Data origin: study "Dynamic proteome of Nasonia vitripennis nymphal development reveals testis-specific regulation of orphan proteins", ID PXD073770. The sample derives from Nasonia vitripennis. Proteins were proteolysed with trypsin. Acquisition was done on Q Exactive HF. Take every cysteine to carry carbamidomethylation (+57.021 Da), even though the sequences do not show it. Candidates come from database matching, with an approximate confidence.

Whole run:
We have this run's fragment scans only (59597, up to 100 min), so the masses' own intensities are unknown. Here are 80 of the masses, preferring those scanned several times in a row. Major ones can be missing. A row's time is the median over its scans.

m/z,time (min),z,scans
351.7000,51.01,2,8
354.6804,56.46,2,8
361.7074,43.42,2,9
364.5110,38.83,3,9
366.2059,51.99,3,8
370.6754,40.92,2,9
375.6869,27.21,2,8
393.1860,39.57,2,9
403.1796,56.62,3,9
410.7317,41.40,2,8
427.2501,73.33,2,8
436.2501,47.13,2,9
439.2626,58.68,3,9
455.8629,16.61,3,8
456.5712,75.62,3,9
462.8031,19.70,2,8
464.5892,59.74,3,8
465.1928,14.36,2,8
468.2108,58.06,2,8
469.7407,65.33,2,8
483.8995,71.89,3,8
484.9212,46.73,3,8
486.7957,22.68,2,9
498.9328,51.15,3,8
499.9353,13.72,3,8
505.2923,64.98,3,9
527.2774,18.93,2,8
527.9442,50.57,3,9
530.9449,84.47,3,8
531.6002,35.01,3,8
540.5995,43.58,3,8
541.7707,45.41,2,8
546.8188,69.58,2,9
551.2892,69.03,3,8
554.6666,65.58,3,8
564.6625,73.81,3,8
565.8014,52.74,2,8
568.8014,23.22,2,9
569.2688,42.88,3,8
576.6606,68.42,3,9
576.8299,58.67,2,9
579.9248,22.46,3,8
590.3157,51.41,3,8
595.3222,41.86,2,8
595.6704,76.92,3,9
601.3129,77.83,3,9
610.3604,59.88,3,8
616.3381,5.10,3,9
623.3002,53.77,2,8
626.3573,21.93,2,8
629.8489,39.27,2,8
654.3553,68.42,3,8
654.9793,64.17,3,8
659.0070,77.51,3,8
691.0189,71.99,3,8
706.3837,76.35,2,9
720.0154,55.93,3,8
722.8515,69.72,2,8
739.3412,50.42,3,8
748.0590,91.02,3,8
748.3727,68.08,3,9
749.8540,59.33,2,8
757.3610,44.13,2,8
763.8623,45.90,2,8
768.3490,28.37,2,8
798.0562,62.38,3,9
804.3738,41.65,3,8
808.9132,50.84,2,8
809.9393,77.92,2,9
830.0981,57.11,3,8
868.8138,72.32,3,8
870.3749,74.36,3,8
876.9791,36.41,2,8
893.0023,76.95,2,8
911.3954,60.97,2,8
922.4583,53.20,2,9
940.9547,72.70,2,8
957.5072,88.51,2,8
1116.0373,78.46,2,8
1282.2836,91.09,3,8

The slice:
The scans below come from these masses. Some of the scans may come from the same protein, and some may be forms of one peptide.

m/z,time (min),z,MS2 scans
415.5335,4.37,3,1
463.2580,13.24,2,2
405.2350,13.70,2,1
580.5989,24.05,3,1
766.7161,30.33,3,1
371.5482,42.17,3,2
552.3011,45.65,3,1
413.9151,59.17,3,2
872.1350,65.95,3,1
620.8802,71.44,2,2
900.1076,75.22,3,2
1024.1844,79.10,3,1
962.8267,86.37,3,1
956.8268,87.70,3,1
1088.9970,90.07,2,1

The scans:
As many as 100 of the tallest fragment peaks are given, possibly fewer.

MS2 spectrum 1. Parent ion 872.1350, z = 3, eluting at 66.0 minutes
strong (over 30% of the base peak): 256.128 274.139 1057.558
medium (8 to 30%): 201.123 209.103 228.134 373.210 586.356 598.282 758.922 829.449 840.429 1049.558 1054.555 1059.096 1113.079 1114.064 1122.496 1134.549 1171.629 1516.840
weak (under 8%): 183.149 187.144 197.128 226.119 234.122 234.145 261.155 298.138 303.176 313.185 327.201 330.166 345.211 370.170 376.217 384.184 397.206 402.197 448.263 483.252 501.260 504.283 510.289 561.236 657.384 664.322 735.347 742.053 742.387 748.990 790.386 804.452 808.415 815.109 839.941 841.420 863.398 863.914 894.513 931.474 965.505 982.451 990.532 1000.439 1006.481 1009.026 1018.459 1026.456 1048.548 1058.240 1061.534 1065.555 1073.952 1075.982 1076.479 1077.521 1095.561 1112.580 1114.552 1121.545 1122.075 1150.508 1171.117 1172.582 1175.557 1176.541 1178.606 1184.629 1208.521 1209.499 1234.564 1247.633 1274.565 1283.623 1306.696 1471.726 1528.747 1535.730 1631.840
Peak assignments: {"376.217": "y4", "586.356": "y6 +PI", "657.384": "y7 +A", "804.452": "y8 +F", "1049.558": "y11 +GST", "1178.606": "y12 +E", "1306.696": "y13 +K", "1516.840": "y15 +PI", "758.922": "y15²⁺", "1631.840": "y16 +D", "965.505": "y19²⁺ +GQL", "1009.026": "y20²⁺ +S", "1057.558": "y21²⁺ +P", "1171.117": "y23²⁺ +VQ", "274.139": "b3 +SSV", "373.210": "b4 +V", "501.260": "b5 +Q", "742.387": "b8 +PSG", "201.123": "y2-NH3", "1048.548": "y21-H2O²⁺", "1112.580": "y22-H2O²⁺", "1113.079": "y22-NH3²⁺", "256.128": "b3-H2O", "483.252": "b5-H2O", "1054.555": "b21-H2O²⁺", "345.211": "a4", "226.119": "internal QP", "228.134": "internal VQ", "327.201": "internal VVQ", "370.170": "internal QPSG", "402.197": "internal KEGS", "598.282": "internal PSGQLD"}
First choice: SSVVQPSGQLDPIKEGSTFAPISAAK
Certainty: 0.90
Next best: none in contention
Protein: DDHD domain-containing protein (A0A7M7GF13)

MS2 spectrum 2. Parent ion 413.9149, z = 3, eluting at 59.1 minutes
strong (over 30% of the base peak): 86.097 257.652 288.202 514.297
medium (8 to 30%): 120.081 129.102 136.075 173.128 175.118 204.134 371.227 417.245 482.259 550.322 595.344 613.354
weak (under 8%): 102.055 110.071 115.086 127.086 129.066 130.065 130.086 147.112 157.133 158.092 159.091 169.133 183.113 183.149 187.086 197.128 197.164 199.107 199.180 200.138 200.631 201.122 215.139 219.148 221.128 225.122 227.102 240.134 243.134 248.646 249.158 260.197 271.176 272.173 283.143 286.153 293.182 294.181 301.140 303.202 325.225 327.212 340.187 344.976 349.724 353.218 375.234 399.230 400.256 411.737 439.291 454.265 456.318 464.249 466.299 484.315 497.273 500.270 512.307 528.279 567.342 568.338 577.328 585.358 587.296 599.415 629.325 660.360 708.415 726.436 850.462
Peak assignments: {"175.118": "y1 +R", "288.202": "y2 +I", "417.245": "y3 +E", "514.297": "y4 +P", "257.652": "y4²⁺", "243.134": "b2 +EL", "371.227": "b3 +K", "500.270": "b4 +E", "613.354": "b5 +L", "726.436": "b6 +L", "158.092": "y1-NH3", "271.176": "y2-NH3", "399.230": "y3-H2O", "497.273": "y4-NH3", "248.646": "y4-H2O²⁺", "225.122": "b2-H2O", "353.218": "b3-H2O", "482.259": "b4-H2O", "595.344": "b5-H2O", "102.055": "a1", "215.139": "a2", "585.358": "a5", "199.107": "internal PE-CO", "227.102": "internal PE", "340.187": "internal LPE", "484.315": "internal LKEL", "86.097": "immonium L/I"}
First choice: ELKELLPEIR
Certainty: 0.99
Next best: none in contention
Protein: Tetratricopeptide SHNi-TPR domain-containing protein (100121842, A0A7M7GFB5)

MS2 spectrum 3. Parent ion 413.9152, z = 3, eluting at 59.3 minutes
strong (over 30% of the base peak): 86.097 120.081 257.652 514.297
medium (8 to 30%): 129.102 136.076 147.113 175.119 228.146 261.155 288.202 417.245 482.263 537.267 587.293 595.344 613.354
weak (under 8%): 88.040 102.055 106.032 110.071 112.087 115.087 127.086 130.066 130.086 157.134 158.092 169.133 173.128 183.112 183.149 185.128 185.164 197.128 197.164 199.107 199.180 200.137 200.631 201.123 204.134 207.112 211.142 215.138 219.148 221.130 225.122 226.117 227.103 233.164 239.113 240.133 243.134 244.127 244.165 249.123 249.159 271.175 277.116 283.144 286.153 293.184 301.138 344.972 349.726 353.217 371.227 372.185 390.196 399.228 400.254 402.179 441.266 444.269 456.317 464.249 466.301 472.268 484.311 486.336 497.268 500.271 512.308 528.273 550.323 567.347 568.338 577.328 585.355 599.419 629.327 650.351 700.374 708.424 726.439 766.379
Same precursor as scan 2 and at about the same time. Recurring here: that scan's b4, b5, b6, y1, y2, y3, y4 and y4²⁺.
Peak assignments: {"175.119": "y1 +R", "288.202": "y2 +I", "417.245": "y3 +E", "514.297": "y4 +P", "257.652": "y4²⁺", "243.134": "b2 +EL", "371.227": "b3 +K", "500.271": "b4 +E", "613.354": "b5 +L", "726.439": "b6 +L", "158.092": "y1-NH3", "271.175": "y2-NH3", "497.268": "y4-NH3", "225.122": "b2-H2O", "353.217": "b3-H2O", "482.263": "b4-H2O", "595.344": "b5-H2O", "708.424": "b6-H2O", "102.055": "a1", "215.138": "a2", "585.355": "a5", "183.149": "internal LP-CO", "199.107": "internal PE-CO", "211.142": "internal LP", "227.103": "internal PE", "484.311": "internal LKEL", "86.097": "immonium L/I", "112.087": "immonium R-NH3"}
First choice: ELKELLPEIR
Certainty: 0.99
Next best: none in contention
Protein: Tetratricopeptide SHNi-TPR domain-containing protein (100121842, A0A7M7GFB5)
Probable second peptide in the scan: RAPFDLFENK, 3+, precursor 412.88. Ions: y1 147.113, b2 228.146, y2 261.155, y3 390.196, b4 472.268, y4 537.267, b5 587.293, y5 650.351, b6 700.374

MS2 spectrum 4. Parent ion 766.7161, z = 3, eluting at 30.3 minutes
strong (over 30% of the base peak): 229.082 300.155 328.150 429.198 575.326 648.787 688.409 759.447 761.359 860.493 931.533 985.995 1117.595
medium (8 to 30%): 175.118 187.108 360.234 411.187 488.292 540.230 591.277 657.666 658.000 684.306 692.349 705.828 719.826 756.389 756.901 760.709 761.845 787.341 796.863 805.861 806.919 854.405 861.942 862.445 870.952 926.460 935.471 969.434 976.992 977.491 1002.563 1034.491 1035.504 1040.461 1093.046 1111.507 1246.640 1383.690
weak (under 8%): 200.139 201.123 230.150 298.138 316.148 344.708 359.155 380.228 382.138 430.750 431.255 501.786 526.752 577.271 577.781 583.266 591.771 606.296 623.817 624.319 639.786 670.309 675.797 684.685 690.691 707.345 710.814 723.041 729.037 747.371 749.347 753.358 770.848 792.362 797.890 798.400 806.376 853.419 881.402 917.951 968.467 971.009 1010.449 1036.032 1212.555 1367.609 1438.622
Peak assignments: {"175.118": "y1 +R", "360.234": "y3 +GK", "488.292": "y4 +Q", "575.326": "y5 +S", "688.409": "y6 +I", "344.708": "y6²⁺", "759.447": "y7 +A", "380.228": "y7²⁺", "860.493": "y8 +T", "430.750": "y8²⁺", "931.533": "y9 +A", "1002.563": "y10 +A", "501.786": "y10²⁺", "1117.595": "y11 +D", "1246.640": "y12 +E", "623.817": "y12²⁺", "1383.690": "y13 +H", "692.349": "y13²⁺", "756.389": "y14²⁺ +K", "806.919": "y15²⁺ +T", "870.952": "y16²⁺ +Q", "935.471": "y17²⁺ +E", "985.995": "y18²⁺ +T", "657.666": "y18³⁺", "690.691": "y19³⁺ +V", "1093.046": "y20²⁺ +D", "229.082": "b2 +[Acetyl]-AD", "328.150": "b3 +V", "429.198": "b4 +T", "787.341": "b7 +EQT", "526.752": "b9²⁺ +KH", "591.277": "b10²⁺ +E", "648.787": "b11²⁺ +D", "1367.609": "b12 +A", "684.306": "b12²⁺", "1438.622": "b13 +A", "719.826": "b13²⁺", "805.861": "b15²⁺ +TA", "798.400": "y15-NH3²⁺", "861.942": "y16-H2O²⁺", "862.445": "y16-NH3²⁺", "926.460": "y17-H2O²⁺", "976.992": "y18-H2O²⁺", "977.491": "y18-NH3²⁺", "411.187": "b4-H2O", "540.230": "b5-H2O", "1034.491": "b9-H2O", "639.786": "b11-H2O²⁺", "675.797": "b12-NH3²⁺", "710.814": "b13-H2O²⁺", "761.845": "b14-NH3²⁺", "796.863": "b15-H2O²⁺", "300.155": "a3", "760.709": "prec-H2O³⁺", "201.123": "internal VT", "230.150": "internal TK", "298.138": "internal DVT-H2O", "316.148": "internal DVT", "359.155": "internal TEQ", "382.138": "internal HED", "624.319": "y12²⁺ M+1", "658.000": "y18³⁺ M+1"}
First choice: [Acetyl]-ADVTEQTKHEDAATAISQGKR
Certainty: 0.99
Next best: none in contention
Protein: Tetratricopeptide SHNi-TPR domain-containing protein (100121842, A0A7M7GFB5)

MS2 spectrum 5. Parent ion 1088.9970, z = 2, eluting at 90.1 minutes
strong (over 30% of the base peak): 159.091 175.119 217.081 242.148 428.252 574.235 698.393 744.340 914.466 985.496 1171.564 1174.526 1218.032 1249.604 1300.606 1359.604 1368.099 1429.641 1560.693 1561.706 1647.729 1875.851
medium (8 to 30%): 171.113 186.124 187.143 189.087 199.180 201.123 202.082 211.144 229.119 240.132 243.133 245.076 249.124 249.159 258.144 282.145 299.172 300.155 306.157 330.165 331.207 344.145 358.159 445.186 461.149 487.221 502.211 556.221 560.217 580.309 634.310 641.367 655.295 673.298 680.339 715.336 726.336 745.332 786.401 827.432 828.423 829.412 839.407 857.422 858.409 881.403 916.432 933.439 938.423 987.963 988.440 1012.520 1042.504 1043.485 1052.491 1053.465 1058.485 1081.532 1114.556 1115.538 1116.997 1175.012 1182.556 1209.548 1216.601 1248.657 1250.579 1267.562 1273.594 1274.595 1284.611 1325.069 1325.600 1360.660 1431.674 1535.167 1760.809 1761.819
Peak assignments: nothing assigned
First choice: unassigned

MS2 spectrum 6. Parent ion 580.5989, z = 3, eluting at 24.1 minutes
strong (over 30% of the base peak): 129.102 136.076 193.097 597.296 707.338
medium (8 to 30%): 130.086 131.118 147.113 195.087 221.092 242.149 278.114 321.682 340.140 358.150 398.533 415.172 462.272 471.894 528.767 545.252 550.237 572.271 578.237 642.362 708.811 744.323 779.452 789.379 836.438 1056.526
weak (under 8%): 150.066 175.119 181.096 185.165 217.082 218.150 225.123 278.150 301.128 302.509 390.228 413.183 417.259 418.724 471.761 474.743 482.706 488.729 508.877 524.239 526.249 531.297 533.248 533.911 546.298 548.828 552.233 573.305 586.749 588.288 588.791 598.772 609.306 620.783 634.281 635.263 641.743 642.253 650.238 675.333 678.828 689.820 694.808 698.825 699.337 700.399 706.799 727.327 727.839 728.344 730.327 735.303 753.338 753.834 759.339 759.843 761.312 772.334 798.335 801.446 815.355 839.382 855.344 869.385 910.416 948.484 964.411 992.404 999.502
Peak assignments: nothing assigned
First choice: unidentified
Some peaks fit a peptide that may have been co-isolated: GYGYHGYGHHM[Oxidation]PFAK, 3+, precursor 579.93. Ions: y1 147.113, y2 218.150, b2 221.092, b3 278.114, y4 462.272, b5 578.237, y5 609.306, b8 855.344, b9 992.404

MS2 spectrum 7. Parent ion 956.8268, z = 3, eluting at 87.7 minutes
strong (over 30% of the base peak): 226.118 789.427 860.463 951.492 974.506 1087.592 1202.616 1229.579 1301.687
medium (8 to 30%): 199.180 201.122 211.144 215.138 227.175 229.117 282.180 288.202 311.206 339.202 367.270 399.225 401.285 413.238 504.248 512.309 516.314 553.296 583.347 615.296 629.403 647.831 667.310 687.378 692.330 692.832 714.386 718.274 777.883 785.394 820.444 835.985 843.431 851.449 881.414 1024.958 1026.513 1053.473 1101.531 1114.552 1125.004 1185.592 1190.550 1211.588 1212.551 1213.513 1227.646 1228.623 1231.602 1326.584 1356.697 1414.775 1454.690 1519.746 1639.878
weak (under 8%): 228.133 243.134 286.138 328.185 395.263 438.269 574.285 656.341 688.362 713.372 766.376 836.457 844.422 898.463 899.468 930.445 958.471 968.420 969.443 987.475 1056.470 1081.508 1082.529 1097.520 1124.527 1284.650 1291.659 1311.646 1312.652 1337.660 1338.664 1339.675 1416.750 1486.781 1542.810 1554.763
Peak assignments: {"288.202": "y2 +LR", "401.285": "y3 +L", "516.314": "y4 +D", "629.403": "y5 +L", "789.427": "y6 +C", "860.463": "y7 +A", "974.506": "y8 +N", "1087.592": "y9 +L", "1202.616": "y10 +D", "1301.687": "y11 +V", "1414.775": "y12 +L", "1639.878": "y15 +PGA", "820.444": "y15²⁺", "1228.623": "y23²⁺", "227.175": "b2 +LL", "413.238": "b4 +GE", "512.309": "b5 +V", "583.347": "b6 +A", "714.386": "b7 +M", "843.431": "b8 +E", "987.475": "b10 +SG", "1101.531": "b11 +N", "1229.579": "b12 +Q", "1454.690": "b15 +PGA", "1185.592": "y10-NH3", "1284.650": "y11-NH3", "1312.652": "y25-H2O²⁺", "1212.551": "b12-NH3", "199.180": "a2", "201.122": "internal EV-CO", "226.118": "internal QP", "228.133": "internal LN", "229.117": "internal EV", "286.138": "internal GEV", "328.185": "internal LVD", "339.202": "internal PGAL", "399.225": "internal LGEV", "438.269": "internal PGALV", "553.296": "internal PGALVD"}
First choice: LLGEVAMESGNQPGALVDLNACLDLLR
Certainty: 0.99
Next best: none in contention
Protein: Tetratricopeptide SHNi-TPR domain-containing protein (100121842, A0A7M7GFB5)
Probable second peptide in the scan: LPAIYEIYPNLFFDAK, 2+, precursor 957.51. Ions: b2 211.144, b3 282.180, b4 395.263, y8 951.492, y9 1114.552, y10 1227.646, y12 1519.746

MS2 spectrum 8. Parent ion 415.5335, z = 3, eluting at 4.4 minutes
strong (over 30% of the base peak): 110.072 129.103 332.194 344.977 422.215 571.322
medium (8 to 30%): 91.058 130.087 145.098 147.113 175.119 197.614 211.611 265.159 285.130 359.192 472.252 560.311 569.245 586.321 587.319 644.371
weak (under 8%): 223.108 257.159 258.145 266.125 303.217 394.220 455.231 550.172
Peak assignments: nothing assigned
First choice: no peptide assigned

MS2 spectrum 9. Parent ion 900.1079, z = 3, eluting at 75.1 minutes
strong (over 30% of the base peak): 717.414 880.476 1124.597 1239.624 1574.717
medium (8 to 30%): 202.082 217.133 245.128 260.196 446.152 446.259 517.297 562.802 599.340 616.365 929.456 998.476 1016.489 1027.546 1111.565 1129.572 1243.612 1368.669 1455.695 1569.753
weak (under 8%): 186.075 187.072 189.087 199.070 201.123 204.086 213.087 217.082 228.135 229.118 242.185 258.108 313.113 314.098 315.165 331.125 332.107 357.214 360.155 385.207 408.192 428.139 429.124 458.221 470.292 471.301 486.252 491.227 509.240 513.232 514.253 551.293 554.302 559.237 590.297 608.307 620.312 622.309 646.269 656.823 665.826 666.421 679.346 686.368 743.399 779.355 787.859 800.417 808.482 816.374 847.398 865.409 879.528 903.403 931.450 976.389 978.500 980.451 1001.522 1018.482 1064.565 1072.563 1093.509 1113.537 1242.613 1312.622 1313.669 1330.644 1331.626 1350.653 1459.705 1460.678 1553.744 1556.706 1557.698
Peak assignments: {"260.196": "y2 +IK", "446.259": "y4 +GE", "517.297": "y5 +A", "616.365": "y6 +V", "717.414": "y7 +T", "880.476": "y8 +Y", "1027.546": "y9 +F", "1124.597": "y10 +P", "562.802": "y10²⁺", "1239.624": "y11 +D", "620.312": "y11²⁺", "1368.669": "y12 +E", "1455.695": "y13 +S", "1569.753": "y14 +N", "242.185": "b2 +IK", "357.214": "b3 +D", "470.292": "b4 +L", "599.340": "b5 +E", "686.368": "b6 +S", "743.399": "b7 +G", "800.417": "b8 +G", "929.456": "b9 +E", "1016.489": "b10 +S", "1129.572": "b11 +I", "1243.612": "b12 +N", "622.309": "b12²⁺", "1330.644": "b13 +S", "665.826": "b13²⁺", "1459.705": "b14 +E", "1574.717": "b15 +D", "787.859": "b15²⁺", "1350.653": "y12-H2O", "998.476": "b10-H2O", "1111.565": "b11-H2O", "1312.622": "b13-H2O", "656.823": "b13-H2O²⁺", "1556.706": "b15-H2O", "1557.698": "b15-NH3", "779.355": "b15-NH3²⁺", "187.072": "internal GE", "189.087": "internal ES-CO", "199.070": "internal ES-H2O", "201.123": "internal SI", "202.082": "internal NS", "213.087": "internal DP", "217.082": "internal ES", "217.133": "internal PF-CO", "228.135": "internal IN", "229.118": "internal DL", "245.128": "internal PF", "258.108": "internal AGE", "313.113": "internal NSE-H2O", "314.098": "internal SED-H2O", "315.165": "internal SIN", "331.125": "internal NSE", "332.107": "internal SED", "360.155": "internal DPF", "408.192": "internal PFY", "446.152": "internal NSED", "486.252": "internal KDLE", "509.240": "internal PFYT", "608.307": "internal PFYTV", "679.346": "internal PFYTVA"}
First choice: IKDLESGGESINSEDPFYTVAGEIK
Certainty: 0.99
Next best: none in contention
Protein: Tetratricopeptide SHNi-TPR domain-containing protein (100121842, A0A7M7GFB5)

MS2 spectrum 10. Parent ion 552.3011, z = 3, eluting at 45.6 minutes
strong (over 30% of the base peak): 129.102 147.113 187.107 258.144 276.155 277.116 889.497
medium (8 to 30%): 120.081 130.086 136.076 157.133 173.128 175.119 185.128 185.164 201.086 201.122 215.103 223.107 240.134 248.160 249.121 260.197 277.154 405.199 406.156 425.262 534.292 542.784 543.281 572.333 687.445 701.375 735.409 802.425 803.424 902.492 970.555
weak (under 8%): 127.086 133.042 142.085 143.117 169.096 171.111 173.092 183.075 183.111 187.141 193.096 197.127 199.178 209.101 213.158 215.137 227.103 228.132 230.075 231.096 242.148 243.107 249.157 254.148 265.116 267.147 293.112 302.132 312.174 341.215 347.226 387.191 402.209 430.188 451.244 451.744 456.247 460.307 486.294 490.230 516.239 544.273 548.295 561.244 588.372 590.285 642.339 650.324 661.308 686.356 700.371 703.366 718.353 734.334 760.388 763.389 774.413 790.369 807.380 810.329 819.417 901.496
Peak assignments: {"175.119": "y1 +R", "312.174": "y2 +H", "425.262": "y3 +L", "735.409": "y12²⁺", "803.424": "b7", "902.492": "b8 +V", "451.744": "b8²⁺", "542.784": "b10-NH3²⁺", "543.281": "b10-NH3²⁺ M+1"}
First choice: ANHRVPQVAQELHR
Certainty: 0.50
Next best: none in contention
Protein: Uncharacterized protein (A0A7M7Q8S8), if the peptide is right

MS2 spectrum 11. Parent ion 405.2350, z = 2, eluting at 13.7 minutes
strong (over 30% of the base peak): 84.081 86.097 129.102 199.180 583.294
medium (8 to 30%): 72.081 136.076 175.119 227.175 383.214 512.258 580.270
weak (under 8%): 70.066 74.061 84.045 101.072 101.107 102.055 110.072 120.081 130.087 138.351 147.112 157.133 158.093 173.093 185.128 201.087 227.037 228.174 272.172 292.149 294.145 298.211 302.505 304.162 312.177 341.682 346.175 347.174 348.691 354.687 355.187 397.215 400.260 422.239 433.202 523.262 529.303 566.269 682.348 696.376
Peak assignments: {"175.119": "y1 +R", "312.177": "y2 +H", "383.214": "y3 +A", "512.258": "y4 +E", "583.294": "y5 +A", "292.149": "y5²⁺", "696.376": "y6 +L", "348.691": "y6²⁺", "227.175": "b2 +LL", "298.211": "b3 +A", "158.093": "y1-NH3", "566.269": "y5-NH3", "199.180": "a2", "157.133": "internal LA-CO", "173.093": "internal AE-CO", "185.128": "internal LA", "201.087": "internal AE", "84.045": "immonium E-H2O", "86.097": "immonium L/I", "102.055": "immonium E", "110.072": "immonium H"}
First choice: LLAEAHR
Certainty: 0.99
Next best: none in contention
Protein: Tetratricopeptide SHNi-TPR domain-containing protein (100121842, A0A7M7GFB5)

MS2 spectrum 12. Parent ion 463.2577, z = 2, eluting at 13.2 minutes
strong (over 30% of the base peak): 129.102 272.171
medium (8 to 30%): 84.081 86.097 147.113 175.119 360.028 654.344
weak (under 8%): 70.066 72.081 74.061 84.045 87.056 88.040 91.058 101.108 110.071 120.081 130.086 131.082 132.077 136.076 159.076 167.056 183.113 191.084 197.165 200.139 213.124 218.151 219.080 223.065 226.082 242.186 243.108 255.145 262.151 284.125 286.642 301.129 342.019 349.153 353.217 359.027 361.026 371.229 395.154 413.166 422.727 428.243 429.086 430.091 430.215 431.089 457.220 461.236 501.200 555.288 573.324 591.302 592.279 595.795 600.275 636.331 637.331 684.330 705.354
Peak assignments: {"175.119": "y1 +R", "272.171": "y2 +P", "555.288": "y5 +PAD", "684.330": "y6 +E", "242.186": "b2 +KI", "371.229": "b3 +E", "654.344": "b6 +PAD", "255.145": "y2-NH3", "353.217": "b3-H2O", "636.331": "b6-H2O", "101.108": "a1", "284.125": "internal PAD", "413.166": "internal EPAD", "70.066": "immonium P", "84.045": "immonium E-H2O", "84.081": "immonium K-NH3", "86.097": "immonium L/I", "88.040": "immonium D"}
First choice: KIEPADPR
Certainty: 0.98
Next best: none in contention
Protein: Tetratricopeptide SHNi-TPR domain-containing protein (100121842, A0A7M7GFB5)

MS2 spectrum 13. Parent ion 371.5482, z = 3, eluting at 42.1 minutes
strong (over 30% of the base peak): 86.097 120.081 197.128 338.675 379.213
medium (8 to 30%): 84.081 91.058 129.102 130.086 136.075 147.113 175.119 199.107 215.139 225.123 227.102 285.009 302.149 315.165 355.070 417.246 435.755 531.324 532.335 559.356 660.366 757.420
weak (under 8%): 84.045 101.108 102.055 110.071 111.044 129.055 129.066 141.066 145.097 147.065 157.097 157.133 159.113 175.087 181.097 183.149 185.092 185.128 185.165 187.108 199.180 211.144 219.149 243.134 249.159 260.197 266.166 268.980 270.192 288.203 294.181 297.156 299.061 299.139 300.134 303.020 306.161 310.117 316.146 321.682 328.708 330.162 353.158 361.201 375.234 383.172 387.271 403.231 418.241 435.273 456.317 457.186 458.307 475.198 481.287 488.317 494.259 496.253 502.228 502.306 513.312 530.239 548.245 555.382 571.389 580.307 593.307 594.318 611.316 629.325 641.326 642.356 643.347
Peak assignments: {"147.113": "y1 +K", "418.241": "y3 +RD", "531.324": "y4 +I", "266.166": "y4²⁺", "660.366": "y5 +E", "757.420": "y6 +P", "379.213": "y6²⁺", "435.755": "y7²⁺ +L", "243.134": "b2 +EL", "129.102": "y1-H2O", "130.086": "y1-NH3", "513.312": "y4-H2O", "642.356": "y5-H2O", "321.682": "y5-H2O²⁺", "225.123": "b2-H2O", "417.246": "b7-H2O²⁺", "102.055": "a1", "215.139": "a2", "611.316": "internal PEIRD", "84.045": "immonium E-H2O", "84.081": "immonium K-NH3", "86.097": "immonium L/I", "101.108": "immonium K"}
First choice: ELLPEIRDK
Certainty: 0.99
Next best: none in contention
Protein: Tetratricopeptide SHNi-TPR domain-containing protein (100121842, A0A7M7GFB5)

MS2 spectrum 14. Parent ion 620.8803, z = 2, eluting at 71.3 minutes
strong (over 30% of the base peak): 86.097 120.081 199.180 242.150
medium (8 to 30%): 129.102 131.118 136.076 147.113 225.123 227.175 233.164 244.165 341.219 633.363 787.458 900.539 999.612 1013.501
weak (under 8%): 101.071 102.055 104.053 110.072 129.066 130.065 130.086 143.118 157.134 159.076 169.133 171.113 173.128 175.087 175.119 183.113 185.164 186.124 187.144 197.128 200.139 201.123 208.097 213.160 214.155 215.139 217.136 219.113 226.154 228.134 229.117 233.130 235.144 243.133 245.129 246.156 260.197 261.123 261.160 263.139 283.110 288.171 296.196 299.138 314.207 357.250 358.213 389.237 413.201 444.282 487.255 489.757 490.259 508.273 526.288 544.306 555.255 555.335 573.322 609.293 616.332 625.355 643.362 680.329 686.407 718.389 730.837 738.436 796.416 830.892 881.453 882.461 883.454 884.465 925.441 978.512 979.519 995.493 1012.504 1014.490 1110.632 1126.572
Peak assignments: {"147.113": "y1 +K", "244.165": "y2 +P", "357.250": "y3 +I", "444.282": "y4 +S", "573.322": "y5 +E", "686.407": "y6 +L", "787.458": "y7 +T", "900.539": "y8 +I", "999.612": "y9 +V", "242.150": "b2 +LQ", "341.219": "b3 +V", "129.102": "y1-H2O", "130.086": "y1-NH3", "226.154": "y2-H2O", "1110.632": "y10-NH3", "555.335": "y10-H2O²⁺", "225.123": "b2-NH3", "214.155": "a2", "296.196": "internal VIT-H2O", "314.207": "internal VIT", "86.097": "immonium L/I", "101.071": "immonium Q", "102.055": "immonium E"}
First choice: LQVITLESIPK
Certainty: 0.99
Next best: none in contention
Protein: DDHD domain-containing protein (A0A7M7GF13)
Probable second peptide in the scan: FLPYLQCGIK, 2+, precursor 619.84. Ions: y2 260.197, b2 261.160, b3 358.213, y6 718.389, y7 881.453, y8 978.512

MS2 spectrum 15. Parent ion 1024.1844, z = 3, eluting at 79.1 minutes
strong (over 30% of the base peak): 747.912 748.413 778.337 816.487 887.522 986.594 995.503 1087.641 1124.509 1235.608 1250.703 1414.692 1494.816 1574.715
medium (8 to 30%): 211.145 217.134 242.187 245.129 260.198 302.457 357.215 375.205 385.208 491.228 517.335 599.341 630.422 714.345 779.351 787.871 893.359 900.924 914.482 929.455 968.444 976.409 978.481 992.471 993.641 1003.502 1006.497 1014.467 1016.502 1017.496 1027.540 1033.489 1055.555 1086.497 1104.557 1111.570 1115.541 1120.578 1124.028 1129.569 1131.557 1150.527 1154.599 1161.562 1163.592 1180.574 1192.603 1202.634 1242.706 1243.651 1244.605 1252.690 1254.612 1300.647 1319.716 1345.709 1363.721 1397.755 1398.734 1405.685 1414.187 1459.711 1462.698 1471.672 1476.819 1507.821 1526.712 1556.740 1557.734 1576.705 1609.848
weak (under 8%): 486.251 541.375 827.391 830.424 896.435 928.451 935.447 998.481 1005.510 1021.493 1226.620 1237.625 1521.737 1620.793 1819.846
Peak assignments: {"260.198": "y2 +LK", "517.335": "y4 +KE", "630.422": "y5 +I", "816.487": "y7 +GE", "887.522": "y8 +A", "986.594": "y9 +V", "1087.641": "y10 +T", "1250.703": "y11 +Y", "1397.755": "y12 +F", "1494.816": "y13 +P", "747.912": "y13²⁺", "1609.848": "y14 +D", "1163.592": "y21²⁺", "1235.608": "y23²⁺ +SG", "1414.187": "y26²⁺ +DLE", "242.187": "b2 +IK", "357.215": "b3 +D", "599.341": "b5 +LE", "929.455": "b9", "1016.502": "b10 +S", "1129.569": "b11 +I", "1459.711": "b14 +NSE", "1574.715": "b15 +D", "787.871": "b15²⁺", "1476.819": "y13-H2O", "1226.620": "y23-H2O²⁺", "1405.685": "y26-NH3²⁺", "998.481": "b10-H2O", "1111.570": "b11-H2O", "779.351": "b15-NH3²⁺", "827.391": "b16-H2O²⁺", "900.924": "b17-H2O²⁺", "217.134": "internal PF-CO", "245.129": "internal PF", "748.413": "y13²⁺ M+1", "1414.692": "y26²⁺ M+1"}
First choice: IKDLESGGESINSEDPFYTVAGEIKELK isolated at M+2
Certainty: 0.99
Next best: none in contention
Protein: Tetratricopeptide SHNi-TPR domain-containing protein (100121842, A0A7M7GFB5)

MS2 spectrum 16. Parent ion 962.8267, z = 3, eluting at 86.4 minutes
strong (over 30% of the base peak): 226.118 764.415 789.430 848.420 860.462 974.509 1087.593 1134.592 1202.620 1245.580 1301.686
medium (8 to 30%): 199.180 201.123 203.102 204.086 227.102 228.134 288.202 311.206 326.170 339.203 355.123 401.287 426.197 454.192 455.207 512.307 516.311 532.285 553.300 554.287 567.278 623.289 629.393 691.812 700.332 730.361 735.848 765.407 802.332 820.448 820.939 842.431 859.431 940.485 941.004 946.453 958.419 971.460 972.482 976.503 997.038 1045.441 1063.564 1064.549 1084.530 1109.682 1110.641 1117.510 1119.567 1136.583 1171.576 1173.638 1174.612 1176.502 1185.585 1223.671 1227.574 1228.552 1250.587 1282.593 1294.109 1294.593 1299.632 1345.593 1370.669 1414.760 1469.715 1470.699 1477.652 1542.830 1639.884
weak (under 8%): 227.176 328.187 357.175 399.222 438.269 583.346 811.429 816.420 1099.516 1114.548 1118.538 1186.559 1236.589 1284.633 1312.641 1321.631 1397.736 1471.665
Peak assignments: {"288.202": "y2 +LR", "401.287": "y3 +L", "516.311": "y4 +D", "629.393": "y5 +L", "789.430": "y6 +C", "860.462": "y7 +A", "974.509": "y8 +N", "1087.593": "y9 +L", "1202.620": "y10 +D", "1301.686": "y11 +V", "1414.760": "y12 +L", "1542.830": "y14 +GA", "1639.884": "y15 +P", "820.448": "y15²⁺", "227.176": "b2 +LL", "512.307": "b5 +GEV", "583.346": "b6 +A", "859.431": "b8 +M[Oxidation]E", "946.453": "b9 +S", "1117.510": "b11 +GN", "1245.580": "b12 +Q", "1470.699": "b15 +PGA", "1185.585": "y10-NH3", "1397.736": "y12-NH3", "811.429": "y15-H2O²⁺", "1099.516": "b11-H2O", "1227.574": "b12-H2O", "1228.552": "b12-NH3", "199.180": "a2", "226.118": "internal PGA", "328.187": "internal LVD", "339.203": "internal PGAL", "357.175": "internal GEVA", "399.222": "internal LGEV", "438.269": "internal PGALV", "553.300": "internal PGALVD"}
First choice: LLGEVAM[Oxidation]ESGNQPGALVDLNACLDLLR isolated at M+2
Certainty: 0.99
Next best: none in contention
Protein: Tetratricopeptide SHNi-TPR domain-containing protein (100121842, A0A7M7GFB5)

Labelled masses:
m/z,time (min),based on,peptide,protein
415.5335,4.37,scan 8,no label,-
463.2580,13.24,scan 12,KIEPADPR,Tetratricopeptide SHNi-TPR domain-containing protein (A0A7M7GFB5)
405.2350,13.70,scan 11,LLAEAHR,Tetratricopeptide SHNi-TPR domain-containing protein (A0A7M7GFB5)
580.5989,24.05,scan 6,no label,-
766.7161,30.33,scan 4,[Acetyl]-ADVTEQTKHEDAATAISQGKR,Tetratricopeptide SHNi-TPR domain-containing protein (A0A7M7GFB5)
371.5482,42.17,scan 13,ELLPEIRDK,Tetratricopeptide SHNi-TPR domain-containing protein (A0A7M7GFB5)
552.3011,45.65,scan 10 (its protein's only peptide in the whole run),ANHRVPQVAQELHR (only a guess),"Uncharacterized protein (A0A7M7Q8S8), if the peptide is right (rests on one peptide)"
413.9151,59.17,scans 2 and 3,ELKELLPEIR,Tetratricopeptide SHNi-TPR domain-containing protein (A0A7M7GFB5)
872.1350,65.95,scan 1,SSVVQPSGQLDPIKEGSTFAPISAAK,DDHD domain-containing protein (A0A7M7GF13)
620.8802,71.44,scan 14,LQVITLESIPK,DDHD domain-containing protein (A0A7M7GF13)
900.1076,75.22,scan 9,IKDLESGGESINSEDPFYTVAGEIK,Tetratricopeptide SHNi-TPR domain-containing protein (A0A7M7GFB5)
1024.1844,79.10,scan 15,IKDLESGGESINSEDPFYTVAGEIKELK isolated at M+2,Tetratricopeptide SHNi-TPR domain-containing protein (A0A7M7GFB5)
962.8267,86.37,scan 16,LLGEVAM[Oxidation]ESGNQPGALVDLNACLDLLR isolated at M+2,Tetratricopeptide SHNi-TPR domain-containing protein (A0A7M7GFB5)
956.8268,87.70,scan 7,LLGEVAMESGNQPGALVDLNACLDLLR,Tetratricopeptide SHNi-TPR domain-containing protein (A0A7M7GFB5)
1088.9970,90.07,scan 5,no label,-

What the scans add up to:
- Scans 1 and 14: 2 peptides of DDHD domain-containing protein (A0A7M7GF13). These scans cover residues 397-422 and 989-999 of its 1407 residues.
- Scans 2, 3, 4, 7, 9, 11, 12, 13, 15 and 16: 8 peptides of Tetratricopeptide SHNi-TPR domain-containing protein (100121842, A0A7M7GFB5). These scans cover residues 2-22, 234-275 and 312-348 of its 441 residues.